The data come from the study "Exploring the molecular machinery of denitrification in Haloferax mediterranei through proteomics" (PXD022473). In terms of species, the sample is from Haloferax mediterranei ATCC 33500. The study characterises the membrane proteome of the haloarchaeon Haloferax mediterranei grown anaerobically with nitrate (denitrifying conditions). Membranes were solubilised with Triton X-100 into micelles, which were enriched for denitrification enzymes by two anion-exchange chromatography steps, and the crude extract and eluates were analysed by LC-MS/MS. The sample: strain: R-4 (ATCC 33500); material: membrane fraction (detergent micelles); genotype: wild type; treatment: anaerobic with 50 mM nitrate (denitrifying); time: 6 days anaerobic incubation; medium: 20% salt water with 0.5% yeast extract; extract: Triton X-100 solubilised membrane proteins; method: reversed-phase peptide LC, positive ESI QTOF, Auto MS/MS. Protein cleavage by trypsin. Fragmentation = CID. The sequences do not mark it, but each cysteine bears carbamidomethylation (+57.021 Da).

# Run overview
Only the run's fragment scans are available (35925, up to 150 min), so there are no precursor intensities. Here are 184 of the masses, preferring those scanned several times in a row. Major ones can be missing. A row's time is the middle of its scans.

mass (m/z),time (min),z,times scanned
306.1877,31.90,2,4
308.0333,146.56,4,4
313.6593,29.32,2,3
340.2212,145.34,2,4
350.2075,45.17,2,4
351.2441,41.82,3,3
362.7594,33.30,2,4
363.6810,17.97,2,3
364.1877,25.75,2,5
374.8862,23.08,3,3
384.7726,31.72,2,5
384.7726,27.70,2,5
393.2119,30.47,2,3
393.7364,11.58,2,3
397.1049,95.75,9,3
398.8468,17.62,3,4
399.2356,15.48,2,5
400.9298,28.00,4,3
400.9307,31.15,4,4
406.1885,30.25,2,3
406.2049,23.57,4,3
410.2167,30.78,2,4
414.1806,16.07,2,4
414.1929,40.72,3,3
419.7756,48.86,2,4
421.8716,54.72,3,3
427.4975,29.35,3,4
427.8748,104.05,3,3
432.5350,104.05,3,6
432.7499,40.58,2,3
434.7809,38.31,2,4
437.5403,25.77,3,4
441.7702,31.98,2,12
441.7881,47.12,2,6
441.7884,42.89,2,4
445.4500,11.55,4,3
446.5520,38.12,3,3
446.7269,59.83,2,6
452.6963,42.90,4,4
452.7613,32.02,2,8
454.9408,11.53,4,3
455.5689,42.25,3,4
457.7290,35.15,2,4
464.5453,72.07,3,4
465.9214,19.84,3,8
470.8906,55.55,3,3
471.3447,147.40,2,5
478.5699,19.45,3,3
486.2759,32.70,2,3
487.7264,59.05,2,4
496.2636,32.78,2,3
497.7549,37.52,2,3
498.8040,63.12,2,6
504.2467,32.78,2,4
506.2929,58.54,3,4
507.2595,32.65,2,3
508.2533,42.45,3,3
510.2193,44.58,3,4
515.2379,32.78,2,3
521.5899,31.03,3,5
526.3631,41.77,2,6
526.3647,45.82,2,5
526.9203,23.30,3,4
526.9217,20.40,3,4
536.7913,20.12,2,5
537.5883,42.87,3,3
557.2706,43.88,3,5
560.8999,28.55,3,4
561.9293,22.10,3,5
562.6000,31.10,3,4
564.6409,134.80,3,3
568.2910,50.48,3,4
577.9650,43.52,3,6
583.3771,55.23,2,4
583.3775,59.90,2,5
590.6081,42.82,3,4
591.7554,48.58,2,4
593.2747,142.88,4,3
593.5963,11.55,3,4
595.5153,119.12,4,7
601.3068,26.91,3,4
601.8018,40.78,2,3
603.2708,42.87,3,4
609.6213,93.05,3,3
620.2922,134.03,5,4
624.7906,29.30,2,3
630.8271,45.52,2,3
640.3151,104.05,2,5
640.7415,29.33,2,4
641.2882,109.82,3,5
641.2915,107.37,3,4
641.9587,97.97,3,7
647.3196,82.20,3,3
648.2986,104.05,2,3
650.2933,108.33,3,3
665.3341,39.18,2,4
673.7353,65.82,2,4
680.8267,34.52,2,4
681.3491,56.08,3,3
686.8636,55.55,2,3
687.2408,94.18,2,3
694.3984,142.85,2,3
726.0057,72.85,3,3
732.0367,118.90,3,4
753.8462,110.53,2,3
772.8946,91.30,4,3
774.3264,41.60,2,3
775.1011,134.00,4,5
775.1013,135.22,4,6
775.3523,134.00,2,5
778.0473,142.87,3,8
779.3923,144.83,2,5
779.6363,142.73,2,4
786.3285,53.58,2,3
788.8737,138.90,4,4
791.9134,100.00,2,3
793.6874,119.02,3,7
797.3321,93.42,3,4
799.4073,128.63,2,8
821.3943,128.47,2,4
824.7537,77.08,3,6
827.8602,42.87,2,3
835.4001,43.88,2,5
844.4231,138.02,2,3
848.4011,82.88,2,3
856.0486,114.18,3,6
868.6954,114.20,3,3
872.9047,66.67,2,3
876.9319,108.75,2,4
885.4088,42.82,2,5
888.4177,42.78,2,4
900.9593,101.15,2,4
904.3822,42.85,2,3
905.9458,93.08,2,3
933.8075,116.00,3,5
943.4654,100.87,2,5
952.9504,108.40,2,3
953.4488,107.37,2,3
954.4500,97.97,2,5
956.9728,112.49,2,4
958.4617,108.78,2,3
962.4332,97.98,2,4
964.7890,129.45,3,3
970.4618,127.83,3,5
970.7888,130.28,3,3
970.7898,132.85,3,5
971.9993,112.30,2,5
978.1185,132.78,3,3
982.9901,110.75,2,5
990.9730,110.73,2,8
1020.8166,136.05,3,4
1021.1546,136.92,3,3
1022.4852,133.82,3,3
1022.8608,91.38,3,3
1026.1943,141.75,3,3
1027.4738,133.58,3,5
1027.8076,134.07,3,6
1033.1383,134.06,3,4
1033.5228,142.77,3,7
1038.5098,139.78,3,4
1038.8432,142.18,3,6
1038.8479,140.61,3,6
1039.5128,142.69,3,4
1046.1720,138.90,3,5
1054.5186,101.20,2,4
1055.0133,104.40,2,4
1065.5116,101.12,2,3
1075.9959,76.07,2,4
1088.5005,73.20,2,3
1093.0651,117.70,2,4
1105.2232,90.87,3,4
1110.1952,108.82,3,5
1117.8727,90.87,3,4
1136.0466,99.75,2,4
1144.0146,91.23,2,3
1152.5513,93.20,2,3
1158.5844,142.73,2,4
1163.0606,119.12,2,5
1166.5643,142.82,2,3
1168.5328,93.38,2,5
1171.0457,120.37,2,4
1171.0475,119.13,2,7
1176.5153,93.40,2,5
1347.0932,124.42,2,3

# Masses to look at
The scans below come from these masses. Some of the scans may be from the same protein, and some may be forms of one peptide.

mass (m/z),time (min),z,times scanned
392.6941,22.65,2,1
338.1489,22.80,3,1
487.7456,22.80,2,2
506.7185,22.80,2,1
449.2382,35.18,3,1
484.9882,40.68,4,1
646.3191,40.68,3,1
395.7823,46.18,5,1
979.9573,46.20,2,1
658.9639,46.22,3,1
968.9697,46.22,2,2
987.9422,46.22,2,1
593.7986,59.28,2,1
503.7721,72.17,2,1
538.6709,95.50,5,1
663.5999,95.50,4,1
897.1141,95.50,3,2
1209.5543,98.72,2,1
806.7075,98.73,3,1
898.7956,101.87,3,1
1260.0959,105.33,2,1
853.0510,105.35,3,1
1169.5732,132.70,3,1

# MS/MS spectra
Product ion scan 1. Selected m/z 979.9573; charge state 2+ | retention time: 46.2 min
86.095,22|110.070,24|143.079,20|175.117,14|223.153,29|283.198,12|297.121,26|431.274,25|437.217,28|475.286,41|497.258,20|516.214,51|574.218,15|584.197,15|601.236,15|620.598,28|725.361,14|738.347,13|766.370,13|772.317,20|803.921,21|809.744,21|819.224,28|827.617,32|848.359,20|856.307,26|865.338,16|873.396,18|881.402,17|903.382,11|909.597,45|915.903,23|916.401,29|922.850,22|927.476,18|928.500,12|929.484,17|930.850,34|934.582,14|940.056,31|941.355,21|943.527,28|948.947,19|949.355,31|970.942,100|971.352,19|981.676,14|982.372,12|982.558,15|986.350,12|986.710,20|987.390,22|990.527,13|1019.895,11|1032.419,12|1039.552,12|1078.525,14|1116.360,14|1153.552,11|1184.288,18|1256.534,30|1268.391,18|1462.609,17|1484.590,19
Putative peptide: TLIHGEDDEHSLDGITGK with a sodium ion in place of a proton (+21.982 Da) (unlocalised)
ID confidence: 25%
Next best: other (75%)
Source protein: Extracellular solute-binding protein (rbsB-2, I3R826), if the peptide is right
Explained peaks: {"86.095": "L/I immonium", "110.070": "H immonium", "475.286": "y(5)", "766.370": "b(7)", "881.402": "b(8)", "927.476": "y(9)", "970.942": "prec-H2O^2", "1032.419": "b(9)", "1078.525": "y(10)", "1256.534": "b(11)"}

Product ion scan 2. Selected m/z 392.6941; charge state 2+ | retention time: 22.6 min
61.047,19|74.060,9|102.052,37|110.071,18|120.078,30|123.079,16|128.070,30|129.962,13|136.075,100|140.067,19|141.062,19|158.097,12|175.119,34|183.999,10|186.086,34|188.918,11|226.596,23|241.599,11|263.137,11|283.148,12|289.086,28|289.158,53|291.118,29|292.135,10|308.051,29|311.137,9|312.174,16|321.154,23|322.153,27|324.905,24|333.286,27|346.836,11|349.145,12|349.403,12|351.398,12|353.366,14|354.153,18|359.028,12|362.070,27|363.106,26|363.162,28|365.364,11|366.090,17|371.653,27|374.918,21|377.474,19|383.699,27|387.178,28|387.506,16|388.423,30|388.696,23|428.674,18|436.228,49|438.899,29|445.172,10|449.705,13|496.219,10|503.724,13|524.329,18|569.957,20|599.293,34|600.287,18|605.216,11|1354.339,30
Putative peptide: GGAYFGGR
ID confidence: 90%
Source protein: Extracellular solute-binding protein (rbsB-2, I3R826)
Explained peaks: {"120.078": "F immonium", "136.075": "Y immonium", "175.119": "y(1)", "186.086": "b(3)", "289.158": "y(3)", "321.154": "a(4)", "349.145": "b(4)", "436.228": "y(4)", "496.219": "b(5)", "599.293": "y(5)"}

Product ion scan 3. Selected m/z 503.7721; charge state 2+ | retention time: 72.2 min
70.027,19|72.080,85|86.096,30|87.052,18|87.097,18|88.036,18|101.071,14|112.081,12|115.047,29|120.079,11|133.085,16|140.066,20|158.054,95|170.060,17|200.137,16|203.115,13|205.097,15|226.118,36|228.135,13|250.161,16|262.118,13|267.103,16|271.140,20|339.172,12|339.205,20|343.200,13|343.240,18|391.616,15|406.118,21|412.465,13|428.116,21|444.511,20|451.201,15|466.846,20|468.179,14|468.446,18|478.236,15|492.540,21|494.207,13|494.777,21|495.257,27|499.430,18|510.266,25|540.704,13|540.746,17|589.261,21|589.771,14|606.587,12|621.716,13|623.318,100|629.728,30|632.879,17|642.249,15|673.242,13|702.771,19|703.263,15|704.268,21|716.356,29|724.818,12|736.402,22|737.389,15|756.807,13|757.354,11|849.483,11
Putative peptide: [Carbamyl]-NLLQNFSK
ID confidence: 90%
Source protein: Extracellular solute-binding protein (rbsB-2, I3R826)
Explained peaks: {"86.096": "L/I immonium", "101.071": "Q immonium", "120.079": "F immonium", "158.054": "b(1)", "271.140": "b(2)", "478.236": "y(4)-NH3", "495.257": "y(4)", "623.318": "y(5)", "736.402": "y(6)", "849.483": "y(7)"}

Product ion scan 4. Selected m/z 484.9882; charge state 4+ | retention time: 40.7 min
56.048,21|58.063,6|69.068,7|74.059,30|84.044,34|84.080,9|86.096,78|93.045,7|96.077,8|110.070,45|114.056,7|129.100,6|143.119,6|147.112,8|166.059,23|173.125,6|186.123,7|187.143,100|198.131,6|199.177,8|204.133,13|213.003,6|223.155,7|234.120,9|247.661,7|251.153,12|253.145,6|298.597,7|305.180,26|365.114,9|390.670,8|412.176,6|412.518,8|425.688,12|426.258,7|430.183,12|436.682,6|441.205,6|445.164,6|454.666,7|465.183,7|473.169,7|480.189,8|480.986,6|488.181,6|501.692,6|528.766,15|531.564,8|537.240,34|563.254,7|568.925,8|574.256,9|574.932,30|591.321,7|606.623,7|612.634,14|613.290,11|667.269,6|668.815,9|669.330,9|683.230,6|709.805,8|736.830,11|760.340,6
Putative peptide: TLIHGEDDEHSLDGITGK
ID confidence: 99%
Source protein: Extracellular solute-binding protein (rbsB-2, I3R826)
Explained peaks: {"74.059": "y(1)^2", "84.044": "E-H2O immonium", "84.080": "K-NH3 immonium", "86.096": "L/I immonium", "110.070": "H immonium", "147.112": "y(1)", "186.123": "y(2)-H2O", "187.143": "a(2)", "204.133": "y(2)", "305.180": "y(3)", "412.176": "b(11)^3", "441.205": "b(8)^2", "528.766": "y(10)^2", "537.240": "y(15)^3", "574.256": "b(10)^2", "574.932": "y(16)^3", "612.634": "y(17)^3", "736.830": "y(14)^2", "760.340": "b(14)^2"}

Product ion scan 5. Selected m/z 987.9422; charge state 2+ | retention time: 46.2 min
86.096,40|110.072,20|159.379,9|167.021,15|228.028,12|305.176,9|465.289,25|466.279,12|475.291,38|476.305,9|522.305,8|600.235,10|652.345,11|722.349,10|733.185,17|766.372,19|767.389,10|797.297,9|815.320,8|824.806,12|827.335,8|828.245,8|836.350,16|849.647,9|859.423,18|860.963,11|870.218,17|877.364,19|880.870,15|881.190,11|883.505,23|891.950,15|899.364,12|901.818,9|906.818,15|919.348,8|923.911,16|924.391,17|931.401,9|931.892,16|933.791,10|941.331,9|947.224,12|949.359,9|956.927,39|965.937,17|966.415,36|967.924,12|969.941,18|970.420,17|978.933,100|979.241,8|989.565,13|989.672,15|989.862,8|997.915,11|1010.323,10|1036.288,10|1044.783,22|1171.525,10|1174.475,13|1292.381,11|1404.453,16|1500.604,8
Putative peptide: TLIHGEDDEHSLDGITGK and a calcium ion in place of two protons (+37.947 Da), position not fixed by the fragments
ID confidence: 40%
Next best: other (60%)
Source protein: Extracellular solute-binding protein (rbsB-2, I3R826), if the peptide is right
Explained peaks: {"86.096": "L/I immonium", "110.072": "H immonium", "465.289": "b(4)", "475.291": "y(5)", "522.305": "b(5)", "766.372": "b(7)", "815.320": "y(15)-H2O^2", "877.364": "b(16)-H2O^2", "880.870": "y(16)^2", "919.348": "b(8)", "978.933": "prec-H2O^2", "1500.604": "b(13)"}

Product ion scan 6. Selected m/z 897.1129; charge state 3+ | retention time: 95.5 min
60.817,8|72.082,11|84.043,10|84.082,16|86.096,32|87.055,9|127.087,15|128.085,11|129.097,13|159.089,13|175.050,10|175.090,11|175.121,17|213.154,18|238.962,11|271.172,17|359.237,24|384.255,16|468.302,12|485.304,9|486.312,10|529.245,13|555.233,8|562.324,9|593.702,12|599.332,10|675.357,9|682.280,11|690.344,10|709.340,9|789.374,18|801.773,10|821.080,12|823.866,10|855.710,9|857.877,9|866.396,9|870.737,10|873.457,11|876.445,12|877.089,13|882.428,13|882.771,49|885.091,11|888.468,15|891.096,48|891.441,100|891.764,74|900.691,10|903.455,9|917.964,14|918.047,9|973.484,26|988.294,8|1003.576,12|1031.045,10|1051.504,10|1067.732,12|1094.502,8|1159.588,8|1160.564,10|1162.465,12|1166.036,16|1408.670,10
Putative peptide: none found

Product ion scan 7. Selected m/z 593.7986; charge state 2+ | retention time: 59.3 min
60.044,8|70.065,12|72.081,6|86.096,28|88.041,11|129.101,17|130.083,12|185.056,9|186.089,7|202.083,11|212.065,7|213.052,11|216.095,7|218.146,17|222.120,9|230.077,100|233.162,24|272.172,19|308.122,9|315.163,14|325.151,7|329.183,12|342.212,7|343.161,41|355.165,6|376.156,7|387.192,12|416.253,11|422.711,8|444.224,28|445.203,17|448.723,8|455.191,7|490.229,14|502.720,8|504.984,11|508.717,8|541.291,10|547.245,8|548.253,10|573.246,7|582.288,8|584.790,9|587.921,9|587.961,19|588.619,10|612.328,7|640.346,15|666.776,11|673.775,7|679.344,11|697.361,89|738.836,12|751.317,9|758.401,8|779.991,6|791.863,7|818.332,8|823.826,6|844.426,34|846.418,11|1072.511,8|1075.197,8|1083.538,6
Putative peptide: DNLFGPVGDRP
ID confidence: 99%
Source protein: Extracellular solute-binding protein (rbsB-2, I3R826)
Explained peaks: {"70.065": "P immonium", "72.081": "V immonium", "86.096": "L/I immonium", "88.041": "a(1)", "202.083": "a(2)", "212.065": "b(2)-H2O", "213.052": "b(2)-NH3", "230.077": "b(2)", "272.172": "y(2)", "315.163": "a(3)", "325.151": "b(3)-H2O", "343.161": "b(3)", "387.192": "y(3)", "444.224": "y(4)", "490.229": "b(4)", "547.245": "b(5)", "584.790": "prec-H2O^2", "640.346": "y(6)", "679.344": "y(7)-H2O", "697.361": "y(7)", "844.426": "y(8)"}

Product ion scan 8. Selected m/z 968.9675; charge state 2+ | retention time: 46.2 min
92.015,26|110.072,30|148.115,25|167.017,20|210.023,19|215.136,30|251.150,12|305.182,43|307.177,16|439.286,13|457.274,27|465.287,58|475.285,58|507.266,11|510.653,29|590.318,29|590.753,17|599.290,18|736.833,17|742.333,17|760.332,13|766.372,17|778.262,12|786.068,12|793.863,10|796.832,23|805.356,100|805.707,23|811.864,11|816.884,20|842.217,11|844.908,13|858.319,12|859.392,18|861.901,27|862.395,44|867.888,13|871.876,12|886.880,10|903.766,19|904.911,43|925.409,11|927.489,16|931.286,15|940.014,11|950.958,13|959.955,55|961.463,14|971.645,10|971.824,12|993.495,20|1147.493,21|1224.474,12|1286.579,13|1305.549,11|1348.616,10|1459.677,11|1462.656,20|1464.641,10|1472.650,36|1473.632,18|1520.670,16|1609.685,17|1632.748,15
Same neutral mass as scan 4, at another charge, but 6 min later. Shared peaks include that scan's b(14)^2, y(3) and y(14)^2.
Putative peptide: TLIHGEDDEHSLDGITGK
ID confidence: 99%
Source protein: Extracellular solute-binding protein (rbsB-2, I3R826)
Explained peaks: {"110.072": "H immonium", "215.136": "b(2)", "251.150": "internal IH", "305.182": "y(3)", "457.274": "y(5)-H2O", "465.287": "b(4)", "475.285": "y(5)", "590.318": "y(6)", "736.833": "y(14)^2", "760.332": "b(14)^2", "766.372": "b(7)", "796.832": "y(15)-NH3^2", "805.356": "y(15)^2", "816.884": "b(15)^2", "861.901": "y(16)^2", "927.489": "y(9)", "959.955": "prec-H2O^2", "1147.493": "b(10)", "1286.579": "y(12)", "1462.656": "b(13)", "1472.650": "y(14)", "1609.685": "y(15)", "1632.748": "b(15)"}

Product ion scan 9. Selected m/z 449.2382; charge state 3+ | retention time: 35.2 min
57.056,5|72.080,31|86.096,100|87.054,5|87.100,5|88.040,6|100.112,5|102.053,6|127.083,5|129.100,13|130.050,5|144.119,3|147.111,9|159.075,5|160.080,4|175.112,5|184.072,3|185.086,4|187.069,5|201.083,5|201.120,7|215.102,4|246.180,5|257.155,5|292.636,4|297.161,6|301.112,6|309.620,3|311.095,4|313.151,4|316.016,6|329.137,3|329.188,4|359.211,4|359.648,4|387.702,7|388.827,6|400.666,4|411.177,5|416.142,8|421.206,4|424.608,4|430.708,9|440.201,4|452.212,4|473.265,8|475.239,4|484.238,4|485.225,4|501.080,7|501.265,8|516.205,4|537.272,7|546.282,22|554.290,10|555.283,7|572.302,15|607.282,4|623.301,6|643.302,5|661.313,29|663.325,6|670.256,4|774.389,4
Putative peptide: VTK[Carbamyl]EALDANDVK
ID confidence: 65%
Next best: [Carbamyl]-VTKEALDANDVK (20%)
The site of the modification is ambiguous.
Source protein: Extracellular solute-binding protein (rbsB-2, I3R826)
Explained peaks for the leading candidate: {"72.080": "V immonium", "86.096": "L/I immonium", "87.054": "N immonium", "87.100": "L/I immonium+i", "88.040": "D immonium", "129.100": "y(1)-H2O", "147.111": "y(1)", "159.075": "internal DA-CO", "187.069": "internal DA", "201.120": "b(2)", "215.102": "internal DV", "246.180": "y(2)", "301.112": "internal DAN", "387.702": "y(7)^2", "416.142": "internal DAND", "484.238": "b(4)-NH3", "501.265": "b(4)", "546.282": "y(5)", "554.290": "b(5)-H2O", "572.302": "b(5)", "643.302": "y(6)-H2O", "661.313": "y(6)", "774.389": "y(7)"}

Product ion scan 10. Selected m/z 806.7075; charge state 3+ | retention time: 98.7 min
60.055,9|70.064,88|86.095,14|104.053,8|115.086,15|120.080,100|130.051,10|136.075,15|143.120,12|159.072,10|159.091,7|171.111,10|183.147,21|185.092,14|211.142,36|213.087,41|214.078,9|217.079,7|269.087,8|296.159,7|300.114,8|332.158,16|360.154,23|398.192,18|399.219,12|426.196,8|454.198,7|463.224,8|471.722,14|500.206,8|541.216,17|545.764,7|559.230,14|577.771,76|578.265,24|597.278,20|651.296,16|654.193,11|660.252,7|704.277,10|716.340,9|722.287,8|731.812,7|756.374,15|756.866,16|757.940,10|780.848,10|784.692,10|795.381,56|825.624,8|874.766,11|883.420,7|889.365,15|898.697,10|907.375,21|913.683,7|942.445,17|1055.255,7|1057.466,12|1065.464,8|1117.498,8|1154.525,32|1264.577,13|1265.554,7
Putative peptide: GTDGDLYGQPLFPDFPTMQYR
ID confidence: 90%
Source protein: Extracellular solute-binding protein (rbsB-2, I3R826)
Explained peaks: {"70.064": "P immonium", "86.095": "L/I immonium", "104.053": "M immonium", "120.080": "F immonium", "136.075": "Y immonium", "159.072": "b(2)", "183.147": "internal PL-CO", "185.092": "internal PD-CO", "211.142": "internal PL", "213.087": "internal PD", "217.079": "internal TD", "360.154": "internal FPD", "398.192": "y(6)^2", "463.224": "y(7)-NH3^2", "471.722": "y(7)^2", "541.216": "b(6)-H2O", "559.230": "b(6)", "577.771": "y(9)^2", "597.278": "y(4)", "651.296": "y(10)^2", "704.277": "b(7)-H2O", "722.287": "b(7)", "756.374": "y(12)^2", "795.381": "y(6)", "889.365": "b(9)-H2O", "907.375": "b(9)", "942.445": "y(7)", "1057.466": "y(8)", "1117.498": "b(11)", "1154.525": "y(9)", "1264.577": "b(12)"}

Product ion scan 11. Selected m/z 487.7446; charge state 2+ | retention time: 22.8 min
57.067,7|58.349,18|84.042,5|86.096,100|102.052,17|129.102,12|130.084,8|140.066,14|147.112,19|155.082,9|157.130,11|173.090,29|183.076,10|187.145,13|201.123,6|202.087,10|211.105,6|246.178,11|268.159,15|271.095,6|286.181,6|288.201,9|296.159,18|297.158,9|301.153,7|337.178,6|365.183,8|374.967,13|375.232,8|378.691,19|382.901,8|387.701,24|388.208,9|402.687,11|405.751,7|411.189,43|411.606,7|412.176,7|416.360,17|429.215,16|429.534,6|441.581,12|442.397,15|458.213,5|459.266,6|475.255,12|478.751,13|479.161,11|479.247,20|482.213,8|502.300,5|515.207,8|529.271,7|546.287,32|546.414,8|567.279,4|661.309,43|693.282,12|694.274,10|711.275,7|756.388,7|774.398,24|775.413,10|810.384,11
Putative peptide: EALDANDVK
ID confidence: 99%
Source protein: Extracellular solute-binding protein (rbsB-2, I3R826)
Explained peaks: {"86.096": "L/I immonium", "102.052": "a(1)", "129.102": "y(1)-H2O", "130.084": "y(1)-NH3", "147.112": "y(1)", "173.090": "a(2)", "183.076": "b(2)-H2O", "246.178": "y(2)", "286.181": "a(3)", "296.159": "b(3)-H2O", "378.691": "y(7)-H2O^2", "387.701": "y(7)^2", "411.189": "b(4)-H2O", "458.213": "y(4)-NH3", "475.255": "y(4)", "482.213": "b(5)-H2O", "529.271": "y(5)-NH3", "546.287": "y(5)", "661.309": "y(6)", "756.388": "y(7)-H2O", "774.398": "y(7)"}

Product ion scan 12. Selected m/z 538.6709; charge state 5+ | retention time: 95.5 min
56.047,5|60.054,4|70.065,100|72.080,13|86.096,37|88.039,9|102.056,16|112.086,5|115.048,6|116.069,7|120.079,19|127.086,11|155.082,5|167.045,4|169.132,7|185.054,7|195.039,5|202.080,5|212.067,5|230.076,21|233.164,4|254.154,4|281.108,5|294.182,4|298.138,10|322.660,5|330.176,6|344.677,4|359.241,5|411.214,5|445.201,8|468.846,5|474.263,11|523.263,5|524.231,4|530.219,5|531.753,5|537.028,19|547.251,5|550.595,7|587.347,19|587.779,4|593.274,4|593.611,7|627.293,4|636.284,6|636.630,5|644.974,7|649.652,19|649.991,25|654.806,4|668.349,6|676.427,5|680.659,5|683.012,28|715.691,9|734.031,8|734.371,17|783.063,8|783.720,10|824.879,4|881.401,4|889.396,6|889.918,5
Putative peptide: DNLFGPVGDRPITVEEEPVLDAIR, carrying a calcium ion in place of two protons (+37.947 Da) at an undetermined site
ID confidence: 40%
Next best: other (60%)
Source protein: Extracellular solute-binding protein (rbsB-2, I3R826), if the peptide is right
Explained peaks: {"70.065": "P immonium", "72.080": "V immonium", "86.096": "L/I immonium", "88.039": "a(1)", "102.056": "E immonium", "112.086": "R-NH3 immonium", "120.079": "F immonium", "127.086": "internal GP-CO", "155.082": "internal GP", "202.080": "a(2)", "212.067": "b(2)-H2O", "230.076": "b(2)", "294.182": "y(5)^2", "359.241": "y(3)", "474.263": "y(4)", "530.219": "b(5)-NH3", "547.251": "b(5)", "587.347": "y(5)", "649.652": "y(17)^3", "649.991": "y(17)^3+i", "734.031": "y(20)^3", "734.371": "y(20)^3+i", "783.063": "y(21)^3", "824.879": "b(15)^2", "889.396": "b(16)^2"}

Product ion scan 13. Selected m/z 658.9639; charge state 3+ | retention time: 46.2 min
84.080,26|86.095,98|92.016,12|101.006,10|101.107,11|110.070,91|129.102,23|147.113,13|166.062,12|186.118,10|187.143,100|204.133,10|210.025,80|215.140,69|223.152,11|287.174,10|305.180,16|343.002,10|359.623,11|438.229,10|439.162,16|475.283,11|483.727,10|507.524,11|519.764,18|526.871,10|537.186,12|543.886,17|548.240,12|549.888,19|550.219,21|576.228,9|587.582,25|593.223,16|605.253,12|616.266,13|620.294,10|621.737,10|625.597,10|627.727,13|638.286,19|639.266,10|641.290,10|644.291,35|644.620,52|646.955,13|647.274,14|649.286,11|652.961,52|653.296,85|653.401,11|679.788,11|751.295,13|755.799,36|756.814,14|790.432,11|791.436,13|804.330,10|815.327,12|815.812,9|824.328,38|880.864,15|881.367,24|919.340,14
Compared with scan 4, the neutral mass is about 37.95 Da heavier. The peaks in common include scan 4's y(1), y(2) and y(3). Moved by the same mass, divided by the ion's charge: that scan's b(10)^2 to 593.223, y(14)^2 to 755.799, y(15)^3 to 549.888, y(16)^3 to 587.582.
Putative peptide: TLIHGEDDEHSLDGITGK, carrying a calcium ion in place of two protons (+37.947 Da) at an undetermined site
ID confidence: 90%
Source protein: Extracellular solute-binding protein (rbsB-2, I3R826)
Explained peaks: {"84.080": "K-NH3 immonium", "86.095": "L/I immonium", "101.107": "K immonium", "110.070": "H immonium", "129.102": "y(1)-H2O", "147.113": "y(1)", "187.143": "a(2)", "204.133": "y(2)", "215.140": "b(2)", "287.174": "y(3)-H2O", "305.180": "y(3)", "475.283": "y(5)", "519.764": "y(10)-H2O^2", "549.888": "y(15)^3", "550.219": "y(15)^3+i", "587.582": "y(16)^3", "593.223": "b(10)^2", "627.727": "b(11)-H2O^2", "652.961": "prec-H2O^3", "653.296": "prec-NH3^3", "755.799": "y(14)^2", "790.432": "y(8)", "804.330": "b(7)", "815.327": "y(15)-H2O^2", "815.812": "y(15)-NH3^2", "824.328": "y(15)^2", "880.864": "y(16)^2", "881.367": "y(16)^2+i", "919.340": "b(8)"}

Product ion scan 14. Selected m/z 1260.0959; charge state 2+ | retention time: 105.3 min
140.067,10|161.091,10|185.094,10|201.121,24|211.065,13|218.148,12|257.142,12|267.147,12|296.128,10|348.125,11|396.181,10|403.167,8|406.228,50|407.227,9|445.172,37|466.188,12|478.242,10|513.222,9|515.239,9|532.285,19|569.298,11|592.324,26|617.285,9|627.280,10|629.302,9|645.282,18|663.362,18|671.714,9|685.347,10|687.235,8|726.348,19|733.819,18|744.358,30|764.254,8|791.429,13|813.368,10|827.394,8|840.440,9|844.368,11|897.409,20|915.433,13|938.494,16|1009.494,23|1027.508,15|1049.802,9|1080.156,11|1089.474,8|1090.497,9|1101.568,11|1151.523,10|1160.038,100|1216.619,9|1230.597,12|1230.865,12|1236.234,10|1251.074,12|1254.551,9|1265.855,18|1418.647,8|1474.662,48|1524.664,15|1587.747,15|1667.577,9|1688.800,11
Putative peptide: SLPSEMVSTIEDEYFQASVSTAK
ID confidence: 99%
Source protein: Extracellular solute-binding protein (rbsB-2, I3R826)
Explained peaks: {"185.094": "internal PS", "201.121": "b(2)", "218.148": "y(2)", "406.228": "y(4)", "445.172": "internal PSEM", "592.324": "y(6)", "627.280": "b(6)-H2O", "645.282": "b(6)", "663.362": "y(7)", "726.348": "b(7)-H2O", "744.358": "b(7)", "791.429": "y(8)", "813.368": "b(8)-H2O", "938.494": "y(9)", "1027.508": "b(10)-H2O", "1101.568": "y(10)", "1151.523": "y(21)-NH3^2", "1160.038": "y(21)^2", "1230.597": "y(11)", "1251.074": "prec-H2O^2", "1418.647": "b(13)", "1474.662": "y(13)", "1587.747": "y(14)", "1688.800": "y(15)"}

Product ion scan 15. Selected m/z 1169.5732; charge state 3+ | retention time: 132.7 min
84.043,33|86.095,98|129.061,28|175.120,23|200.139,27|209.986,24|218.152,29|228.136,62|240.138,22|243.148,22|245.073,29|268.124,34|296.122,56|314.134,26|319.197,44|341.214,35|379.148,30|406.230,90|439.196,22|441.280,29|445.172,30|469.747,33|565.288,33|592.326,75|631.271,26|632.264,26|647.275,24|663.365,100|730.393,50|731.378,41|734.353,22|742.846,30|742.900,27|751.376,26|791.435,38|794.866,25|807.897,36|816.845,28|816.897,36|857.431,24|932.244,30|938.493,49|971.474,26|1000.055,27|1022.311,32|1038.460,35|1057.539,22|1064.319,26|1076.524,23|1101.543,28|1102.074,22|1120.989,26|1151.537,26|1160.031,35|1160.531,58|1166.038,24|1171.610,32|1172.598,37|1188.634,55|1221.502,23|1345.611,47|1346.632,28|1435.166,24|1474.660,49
Relative to scan 14, the neutral mass is about 987.52 Da heavier. Recurring here: that scan's y(2), y(4), y(6), y(7), y(8), y(9), y(13) and y(21)^2. Moved by the same mass: scan 14's b(2) to 1188.634 (b(10) here).
Putative peptide: NLLQNFSK[Carbamyl]SLPSEMVSTIEDEYFQASVSTAK
ID confidence: 85%
Next best: other (15%)
Source protein: Extracellular solute-binding protein (rbsB-2, I3R826)
Explained peaks: {"84.043": "E-H2O immonium", "86.095": "L/I immonium", "200.139": "a(2)", "218.152": "y(2)", "228.136": "b(2)", "296.122": "internal PSE-H2O", "314.134": "internal PSE", "319.197": "y(3)", "341.214": "b(3)", "406.230": "y(4)", "439.196": "internal YFQ", "445.172": "internal PSEM", "469.747": "y(9)^2", "592.326": "y(6)", "631.271": "internal PSEMVS", "663.365": "y(7)", "730.393": "b(6)", "751.376": "b(13)^2", "791.435": "y(8)", "807.897": "b(14)-H2O^2", "816.897": "b(14)^2", "857.431": "b(15)-H2O^2", "938.493": "y(9)", "1057.539": "b(9)-H2O", "1101.543": "y(10)", "1151.537": "y(21)-NH3^2", "1160.031": "y(21)^2", "1160.531": "y(21)^2+i", "1171.610": "b(10)-NH3", "1188.634": "b(10)", "1345.611": "y(12)", "1474.660": "y(13)"}

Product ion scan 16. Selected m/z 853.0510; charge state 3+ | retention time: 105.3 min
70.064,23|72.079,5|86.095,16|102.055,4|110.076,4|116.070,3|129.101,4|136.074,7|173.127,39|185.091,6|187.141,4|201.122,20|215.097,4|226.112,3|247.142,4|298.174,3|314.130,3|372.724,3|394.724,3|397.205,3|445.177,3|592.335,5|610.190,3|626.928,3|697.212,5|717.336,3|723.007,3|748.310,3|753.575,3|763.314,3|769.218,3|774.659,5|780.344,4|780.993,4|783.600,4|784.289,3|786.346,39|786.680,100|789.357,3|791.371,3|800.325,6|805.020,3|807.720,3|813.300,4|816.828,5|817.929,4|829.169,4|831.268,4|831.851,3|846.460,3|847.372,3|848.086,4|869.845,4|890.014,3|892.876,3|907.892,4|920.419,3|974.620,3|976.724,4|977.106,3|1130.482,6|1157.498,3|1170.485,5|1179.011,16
Putative peptide: no confident match

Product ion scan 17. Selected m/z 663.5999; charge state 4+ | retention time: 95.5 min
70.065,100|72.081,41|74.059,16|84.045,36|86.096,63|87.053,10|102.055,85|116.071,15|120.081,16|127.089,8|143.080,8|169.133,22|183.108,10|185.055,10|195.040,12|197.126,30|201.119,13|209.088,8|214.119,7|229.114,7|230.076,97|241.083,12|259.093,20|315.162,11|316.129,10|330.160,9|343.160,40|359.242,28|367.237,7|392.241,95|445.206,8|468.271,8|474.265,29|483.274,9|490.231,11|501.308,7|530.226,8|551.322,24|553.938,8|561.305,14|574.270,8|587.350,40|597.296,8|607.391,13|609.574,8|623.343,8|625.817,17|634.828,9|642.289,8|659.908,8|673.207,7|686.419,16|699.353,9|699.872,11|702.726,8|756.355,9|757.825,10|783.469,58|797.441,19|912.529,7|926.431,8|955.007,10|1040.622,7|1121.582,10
Compared with scan 7, the neutral mass is about 1464.79 Da heavier. The peaks in common include scan 7's b(2), b(3) and b(4).
Putative peptide: DNLFGPVGDRPITVEEEPVLDAIR
ID confidence: 90%
Source protein: Extracellular solute-binding protein (rbsB-2, I3R826)
Explained peaks: {"70.065": "P immonium", "72.081": "V immonium", "74.059": "T immonium", "84.045": "E-H2O immonium", "86.096": "L/I immonium", "102.055": "E immonium", "120.081": "F immonium", "169.133": "internal PV-CO", "197.126": "internal PV", "230.076": "b(2)", "241.083": "internal EE-H2O", "259.093": "internal EE", "315.162": "a(3)", "343.160": "b(3)", "359.242": "y(3)", "392.241": "y(7)^2", "474.265": "y(4)", "490.231": "b(4)", "530.226": "b(5)-NH3", "587.350": "y(5)", "686.419": "y(6)", "783.469": "y(7)", "912.529": "y(8)", "926.431": "b(17)-NH3^2", "955.007": "y(17)^2"}

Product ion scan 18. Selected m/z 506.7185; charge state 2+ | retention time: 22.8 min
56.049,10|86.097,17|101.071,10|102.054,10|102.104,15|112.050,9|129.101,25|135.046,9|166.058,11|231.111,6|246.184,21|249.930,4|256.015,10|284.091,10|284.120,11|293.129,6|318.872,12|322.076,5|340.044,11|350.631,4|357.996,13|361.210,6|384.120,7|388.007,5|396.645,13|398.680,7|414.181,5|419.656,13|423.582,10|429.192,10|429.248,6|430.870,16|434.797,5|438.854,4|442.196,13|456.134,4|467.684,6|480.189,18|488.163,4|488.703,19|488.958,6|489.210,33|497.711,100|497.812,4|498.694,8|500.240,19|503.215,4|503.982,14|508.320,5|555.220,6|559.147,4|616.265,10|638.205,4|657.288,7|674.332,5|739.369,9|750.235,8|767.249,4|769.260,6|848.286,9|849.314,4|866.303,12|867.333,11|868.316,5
Putative peptide: unidentified

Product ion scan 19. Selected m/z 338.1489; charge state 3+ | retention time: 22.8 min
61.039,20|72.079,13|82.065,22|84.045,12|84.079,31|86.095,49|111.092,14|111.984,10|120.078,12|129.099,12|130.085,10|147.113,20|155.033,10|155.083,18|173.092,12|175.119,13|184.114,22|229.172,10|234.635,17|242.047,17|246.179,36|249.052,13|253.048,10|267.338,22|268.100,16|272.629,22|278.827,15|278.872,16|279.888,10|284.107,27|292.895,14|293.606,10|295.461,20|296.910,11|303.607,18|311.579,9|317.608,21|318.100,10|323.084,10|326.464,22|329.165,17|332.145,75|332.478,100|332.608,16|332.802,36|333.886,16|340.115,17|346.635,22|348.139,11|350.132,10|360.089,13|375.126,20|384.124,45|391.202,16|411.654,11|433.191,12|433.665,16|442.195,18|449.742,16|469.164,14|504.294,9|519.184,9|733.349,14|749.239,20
Putative peptide: not identified

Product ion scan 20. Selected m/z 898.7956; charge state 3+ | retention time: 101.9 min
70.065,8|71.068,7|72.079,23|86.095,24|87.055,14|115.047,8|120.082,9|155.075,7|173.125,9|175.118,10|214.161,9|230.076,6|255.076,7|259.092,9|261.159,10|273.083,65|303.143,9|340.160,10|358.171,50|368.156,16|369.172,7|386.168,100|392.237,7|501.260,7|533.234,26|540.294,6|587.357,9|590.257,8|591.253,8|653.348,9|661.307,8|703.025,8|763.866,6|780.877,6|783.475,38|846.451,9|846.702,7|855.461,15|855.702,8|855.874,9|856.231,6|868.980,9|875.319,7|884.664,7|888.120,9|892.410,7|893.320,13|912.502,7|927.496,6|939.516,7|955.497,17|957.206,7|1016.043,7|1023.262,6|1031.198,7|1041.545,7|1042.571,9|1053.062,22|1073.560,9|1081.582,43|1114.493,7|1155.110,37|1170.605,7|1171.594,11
Putative peptide: [Carbamyl]-DNLFGPVGDRPITVEEEPVLDAIR
ID confidence: 35%
Next best: other (65%)
Source protein: Extracellular solute-binding protein (rbsB-2, I3R826), if the peptide is right
Explained peaks: {"70.065": "P immonium", "72.079": "V immonium", "86.095": "L/I immonium", "87.055": "N immonium", "120.082": "F immonium", "175.118": "y(1)", "255.076": "b(2)-H2O", "259.092": "internal EE", "261.159": "internal LF", "273.083": "b(2)", "358.171": "a(3)", "368.156": "b(3)-H2O", "386.168": "b(3)", "392.237": "y(7)^2", "533.234": "b(4)", "587.357": "y(5)", "590.257": "b(5)", "783.475": "y(7)", "868.980": "y(15)^2", "912.502": "y(8)", "1041.545": "y(9)", "1053.062": "y(19)^2", "1081.582": "y(20)^2", "1155.110": "y(21)^2", "1170.605": "y(10)"}

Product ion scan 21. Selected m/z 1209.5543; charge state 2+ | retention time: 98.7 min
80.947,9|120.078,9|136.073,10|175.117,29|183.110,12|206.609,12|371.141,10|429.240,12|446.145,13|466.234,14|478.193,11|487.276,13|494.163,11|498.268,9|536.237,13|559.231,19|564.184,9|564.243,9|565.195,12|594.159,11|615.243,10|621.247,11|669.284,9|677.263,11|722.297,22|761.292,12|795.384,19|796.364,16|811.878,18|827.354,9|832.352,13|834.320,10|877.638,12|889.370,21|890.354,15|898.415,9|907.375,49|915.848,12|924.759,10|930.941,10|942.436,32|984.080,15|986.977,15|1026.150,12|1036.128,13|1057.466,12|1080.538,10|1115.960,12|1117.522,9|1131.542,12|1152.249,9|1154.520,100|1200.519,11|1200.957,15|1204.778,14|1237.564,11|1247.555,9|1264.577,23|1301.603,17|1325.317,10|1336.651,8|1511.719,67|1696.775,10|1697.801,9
The same neutral mass as scan 10, in a different charge state and at about the same time. Recurring here: scan 10's b(7), b(9), b(11), b(12), y(6), y(7), y(8) and y(9).
Putative peptide: GTDGDLYGQPLFPDFPTMQYR
ID confidence: 99%
Source protein: Extracellular solute-binding protein (rbsB-2, I3R826)
Explained peaks: {"120.078": "F immonium", "136.073": "Y immonium", "175.117": "y(1)", "446.145": "b(5)", "466.234": "y(3)", "559.231": "b(6)", "722.297": "b(7)", "761.292": "b(8)-H2O", "795.384": "y(6)", "811.878": "y(13)-NH3^2", "889.370": "b(9)-H2O", "890.354": "b(9)-NH3", "907.375": "b(9)", "942.436": "y(7)", "986.977": "y(16)^2", "1057.466": "y(8)", "1117.522": "b(11)", "1154.520": "y(9)", "1200.519": "prec-H2O^2", "1247.555": "b(12)-NH3", "1264.577": "b(12)", "1301.603": "y(10)", "1511.719": "y(12)", "1696.775": "y(14)"}

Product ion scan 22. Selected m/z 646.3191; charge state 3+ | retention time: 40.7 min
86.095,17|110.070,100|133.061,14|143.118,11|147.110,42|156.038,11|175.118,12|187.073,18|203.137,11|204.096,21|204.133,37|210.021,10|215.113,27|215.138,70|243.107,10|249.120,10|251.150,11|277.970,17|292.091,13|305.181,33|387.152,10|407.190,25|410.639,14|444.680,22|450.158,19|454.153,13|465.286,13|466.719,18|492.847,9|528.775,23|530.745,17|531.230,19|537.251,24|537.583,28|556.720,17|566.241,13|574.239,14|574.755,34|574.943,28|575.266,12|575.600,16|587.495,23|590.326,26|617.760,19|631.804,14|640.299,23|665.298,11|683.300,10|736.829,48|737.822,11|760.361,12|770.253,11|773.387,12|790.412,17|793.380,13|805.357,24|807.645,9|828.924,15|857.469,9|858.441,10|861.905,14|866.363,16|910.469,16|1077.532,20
Same neutral mass as scan 4, in a different charge state and at about the same time. The peaks in common include that scan's y(1), y(2), y(3), y(10)^2 and y(14)^2.
Putative peptide: TLIHGEDDEHSLDGITGK
ID confidence: 99%
Source protein: Extracellular solute-binding protein (rbsB-2, I3R826)
Explained peaks: {"86.095": "L/I immonium", "110.070": "H immonium", "147.110": "y(1)", "187.073": "internal GE", "204.133": "y(2)", "215.138": "b(2)", "251.150": "internal IH", "305.181": "y(3)", "465.286": "b(4)", "528.775": "y(10)^2", "590.326": "y(6)", "617.760": "b(11)^2", "640.299": "prec-H2O^3", "665.298": "b(12)-H2O^2", "736.829": "y(14)^2", "805.357": "y(15)^2", "861.905": "y(16)^2", "910.469": "y(9)-NH3"}

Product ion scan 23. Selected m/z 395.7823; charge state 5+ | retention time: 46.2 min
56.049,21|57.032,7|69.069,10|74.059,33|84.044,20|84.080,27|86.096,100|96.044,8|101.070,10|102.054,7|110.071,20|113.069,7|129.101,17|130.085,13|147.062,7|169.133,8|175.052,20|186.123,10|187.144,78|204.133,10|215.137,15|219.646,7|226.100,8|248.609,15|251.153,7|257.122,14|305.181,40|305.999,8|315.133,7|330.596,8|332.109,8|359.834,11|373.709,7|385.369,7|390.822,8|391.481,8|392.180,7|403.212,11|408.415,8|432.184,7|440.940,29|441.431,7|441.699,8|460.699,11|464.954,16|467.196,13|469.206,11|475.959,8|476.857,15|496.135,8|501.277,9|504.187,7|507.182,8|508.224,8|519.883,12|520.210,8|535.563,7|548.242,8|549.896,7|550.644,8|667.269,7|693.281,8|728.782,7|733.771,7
Putative peptide: TLIHGEDDEHSLDGITGK, carrying a potassium ion in place of a proton (+37.956 Da) at an undetermined site
ID confidence: 40%
Next best: other (60%)
Source protein: Extracellular solute-binding protein (rbsB-2, I3R826), if the peptide is right
Explained peaks: {"74.059": "y(1)^2", "84.044": "E-H2O immonium", "84.080": "K-NH3 immonium", "86.096": "L/I immonium", "102.054": "E immonium", "110.071": "H immonium", "129.101": "y(1)-H2O", "130.085": "y(1)-NH3", "186.123": "y(2)-H2O", "187.144": "a(2)", "204.133": "y(2)", "215.137": "b(2)", "305.181": "y(3)", "392.180": "prec-H2O^5", "519.883": "b(14)^3", "549.896": "y(15)^3", "693.281": "b(12)^2"}

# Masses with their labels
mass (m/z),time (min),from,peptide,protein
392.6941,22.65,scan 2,GGAYFGGR,rbsB-2
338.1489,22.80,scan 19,not assigned,-
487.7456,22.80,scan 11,EALDANDVK,rbsB-2
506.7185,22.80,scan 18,not assigned,-
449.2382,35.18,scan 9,VTK[Carbamyl]EALDANDVK (site uncertain),rbsB-2
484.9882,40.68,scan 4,TLIHGEDDEHSLDGITGK,rbsB-2
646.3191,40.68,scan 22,TLIHGEDDEHSLDGITGK,rbsB-2
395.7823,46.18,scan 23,TLIHGEDDEHSLDGITGK with a potassium ion in place of a proton (+37.956 Da); the site is not settled (only a guess),"rbsB-2, if the peptide is right"
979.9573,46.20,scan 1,TLIHGEDDEHSLDGITGK + a sodium ion in place of a proton (+21.982 Da) (site open) (only a guess),"rbsB-2, if the peptide is right"
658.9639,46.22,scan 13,TLIHGEDDEHSLDGITGK with a calcium ion in place of two protons (+37.947 Da); the site is not settled,rbsB-2
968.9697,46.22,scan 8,TLIHGEDDEHSLDGITGK,rbsB-2
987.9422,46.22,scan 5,TLIHGEDDEHSLDGITGK with a calcium ion in place of two protons (+37.947 Da) (unlocalised) (only a guess),"rbsB-2, if the peptide is right"
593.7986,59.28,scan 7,DNLFGPVGDRP,rbsB-2
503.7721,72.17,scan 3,[Carbamyl]-NLLQNFSK,rbsB-2
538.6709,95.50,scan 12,"DNLFGPVGDRPITVEEEPVLDAIR plus a calcium ion in place of two protons (+37.947 Da), site not determined (only a guess)","rbsB-2, if the peptide is right"
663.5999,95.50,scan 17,DNLFGPVGDRPITVEEEPVLDAIR,rbsB-2
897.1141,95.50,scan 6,not assigned,-
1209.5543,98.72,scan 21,GTDGDLYGQPLFPDFPTMQYR,rbsB-2
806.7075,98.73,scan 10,GTDGDLYGQPLFPDFPTMQYR,rbsB-2
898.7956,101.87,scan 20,[Carbamyl]-DNLFGPVGDRPITVEEEPVLDAIR (only a guess),"rbsB-2, if the peptide is right"
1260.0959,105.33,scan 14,SLPSEMVSTIEDEYFQASVSTAK,rbsB-2
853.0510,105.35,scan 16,not assigned,-
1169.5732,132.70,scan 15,NLLQNFSK[Carbamyl]SLPSEMVSTIEDEYFQASVSTAK,rbsB-2

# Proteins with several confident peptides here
- Scans 2, 3, 4, 7, 8, 9, 10, 11, 13, 14, 15, 17, 21 and 22: 10 peptides of Extracellular solute-binding protein (rbsB-2, I3R826). These scans cover residues 140-191, 221-232, 258-289 and 293-310 of its 511 residues. Scans 1, 5, 12, 20 and 23 may belong here too.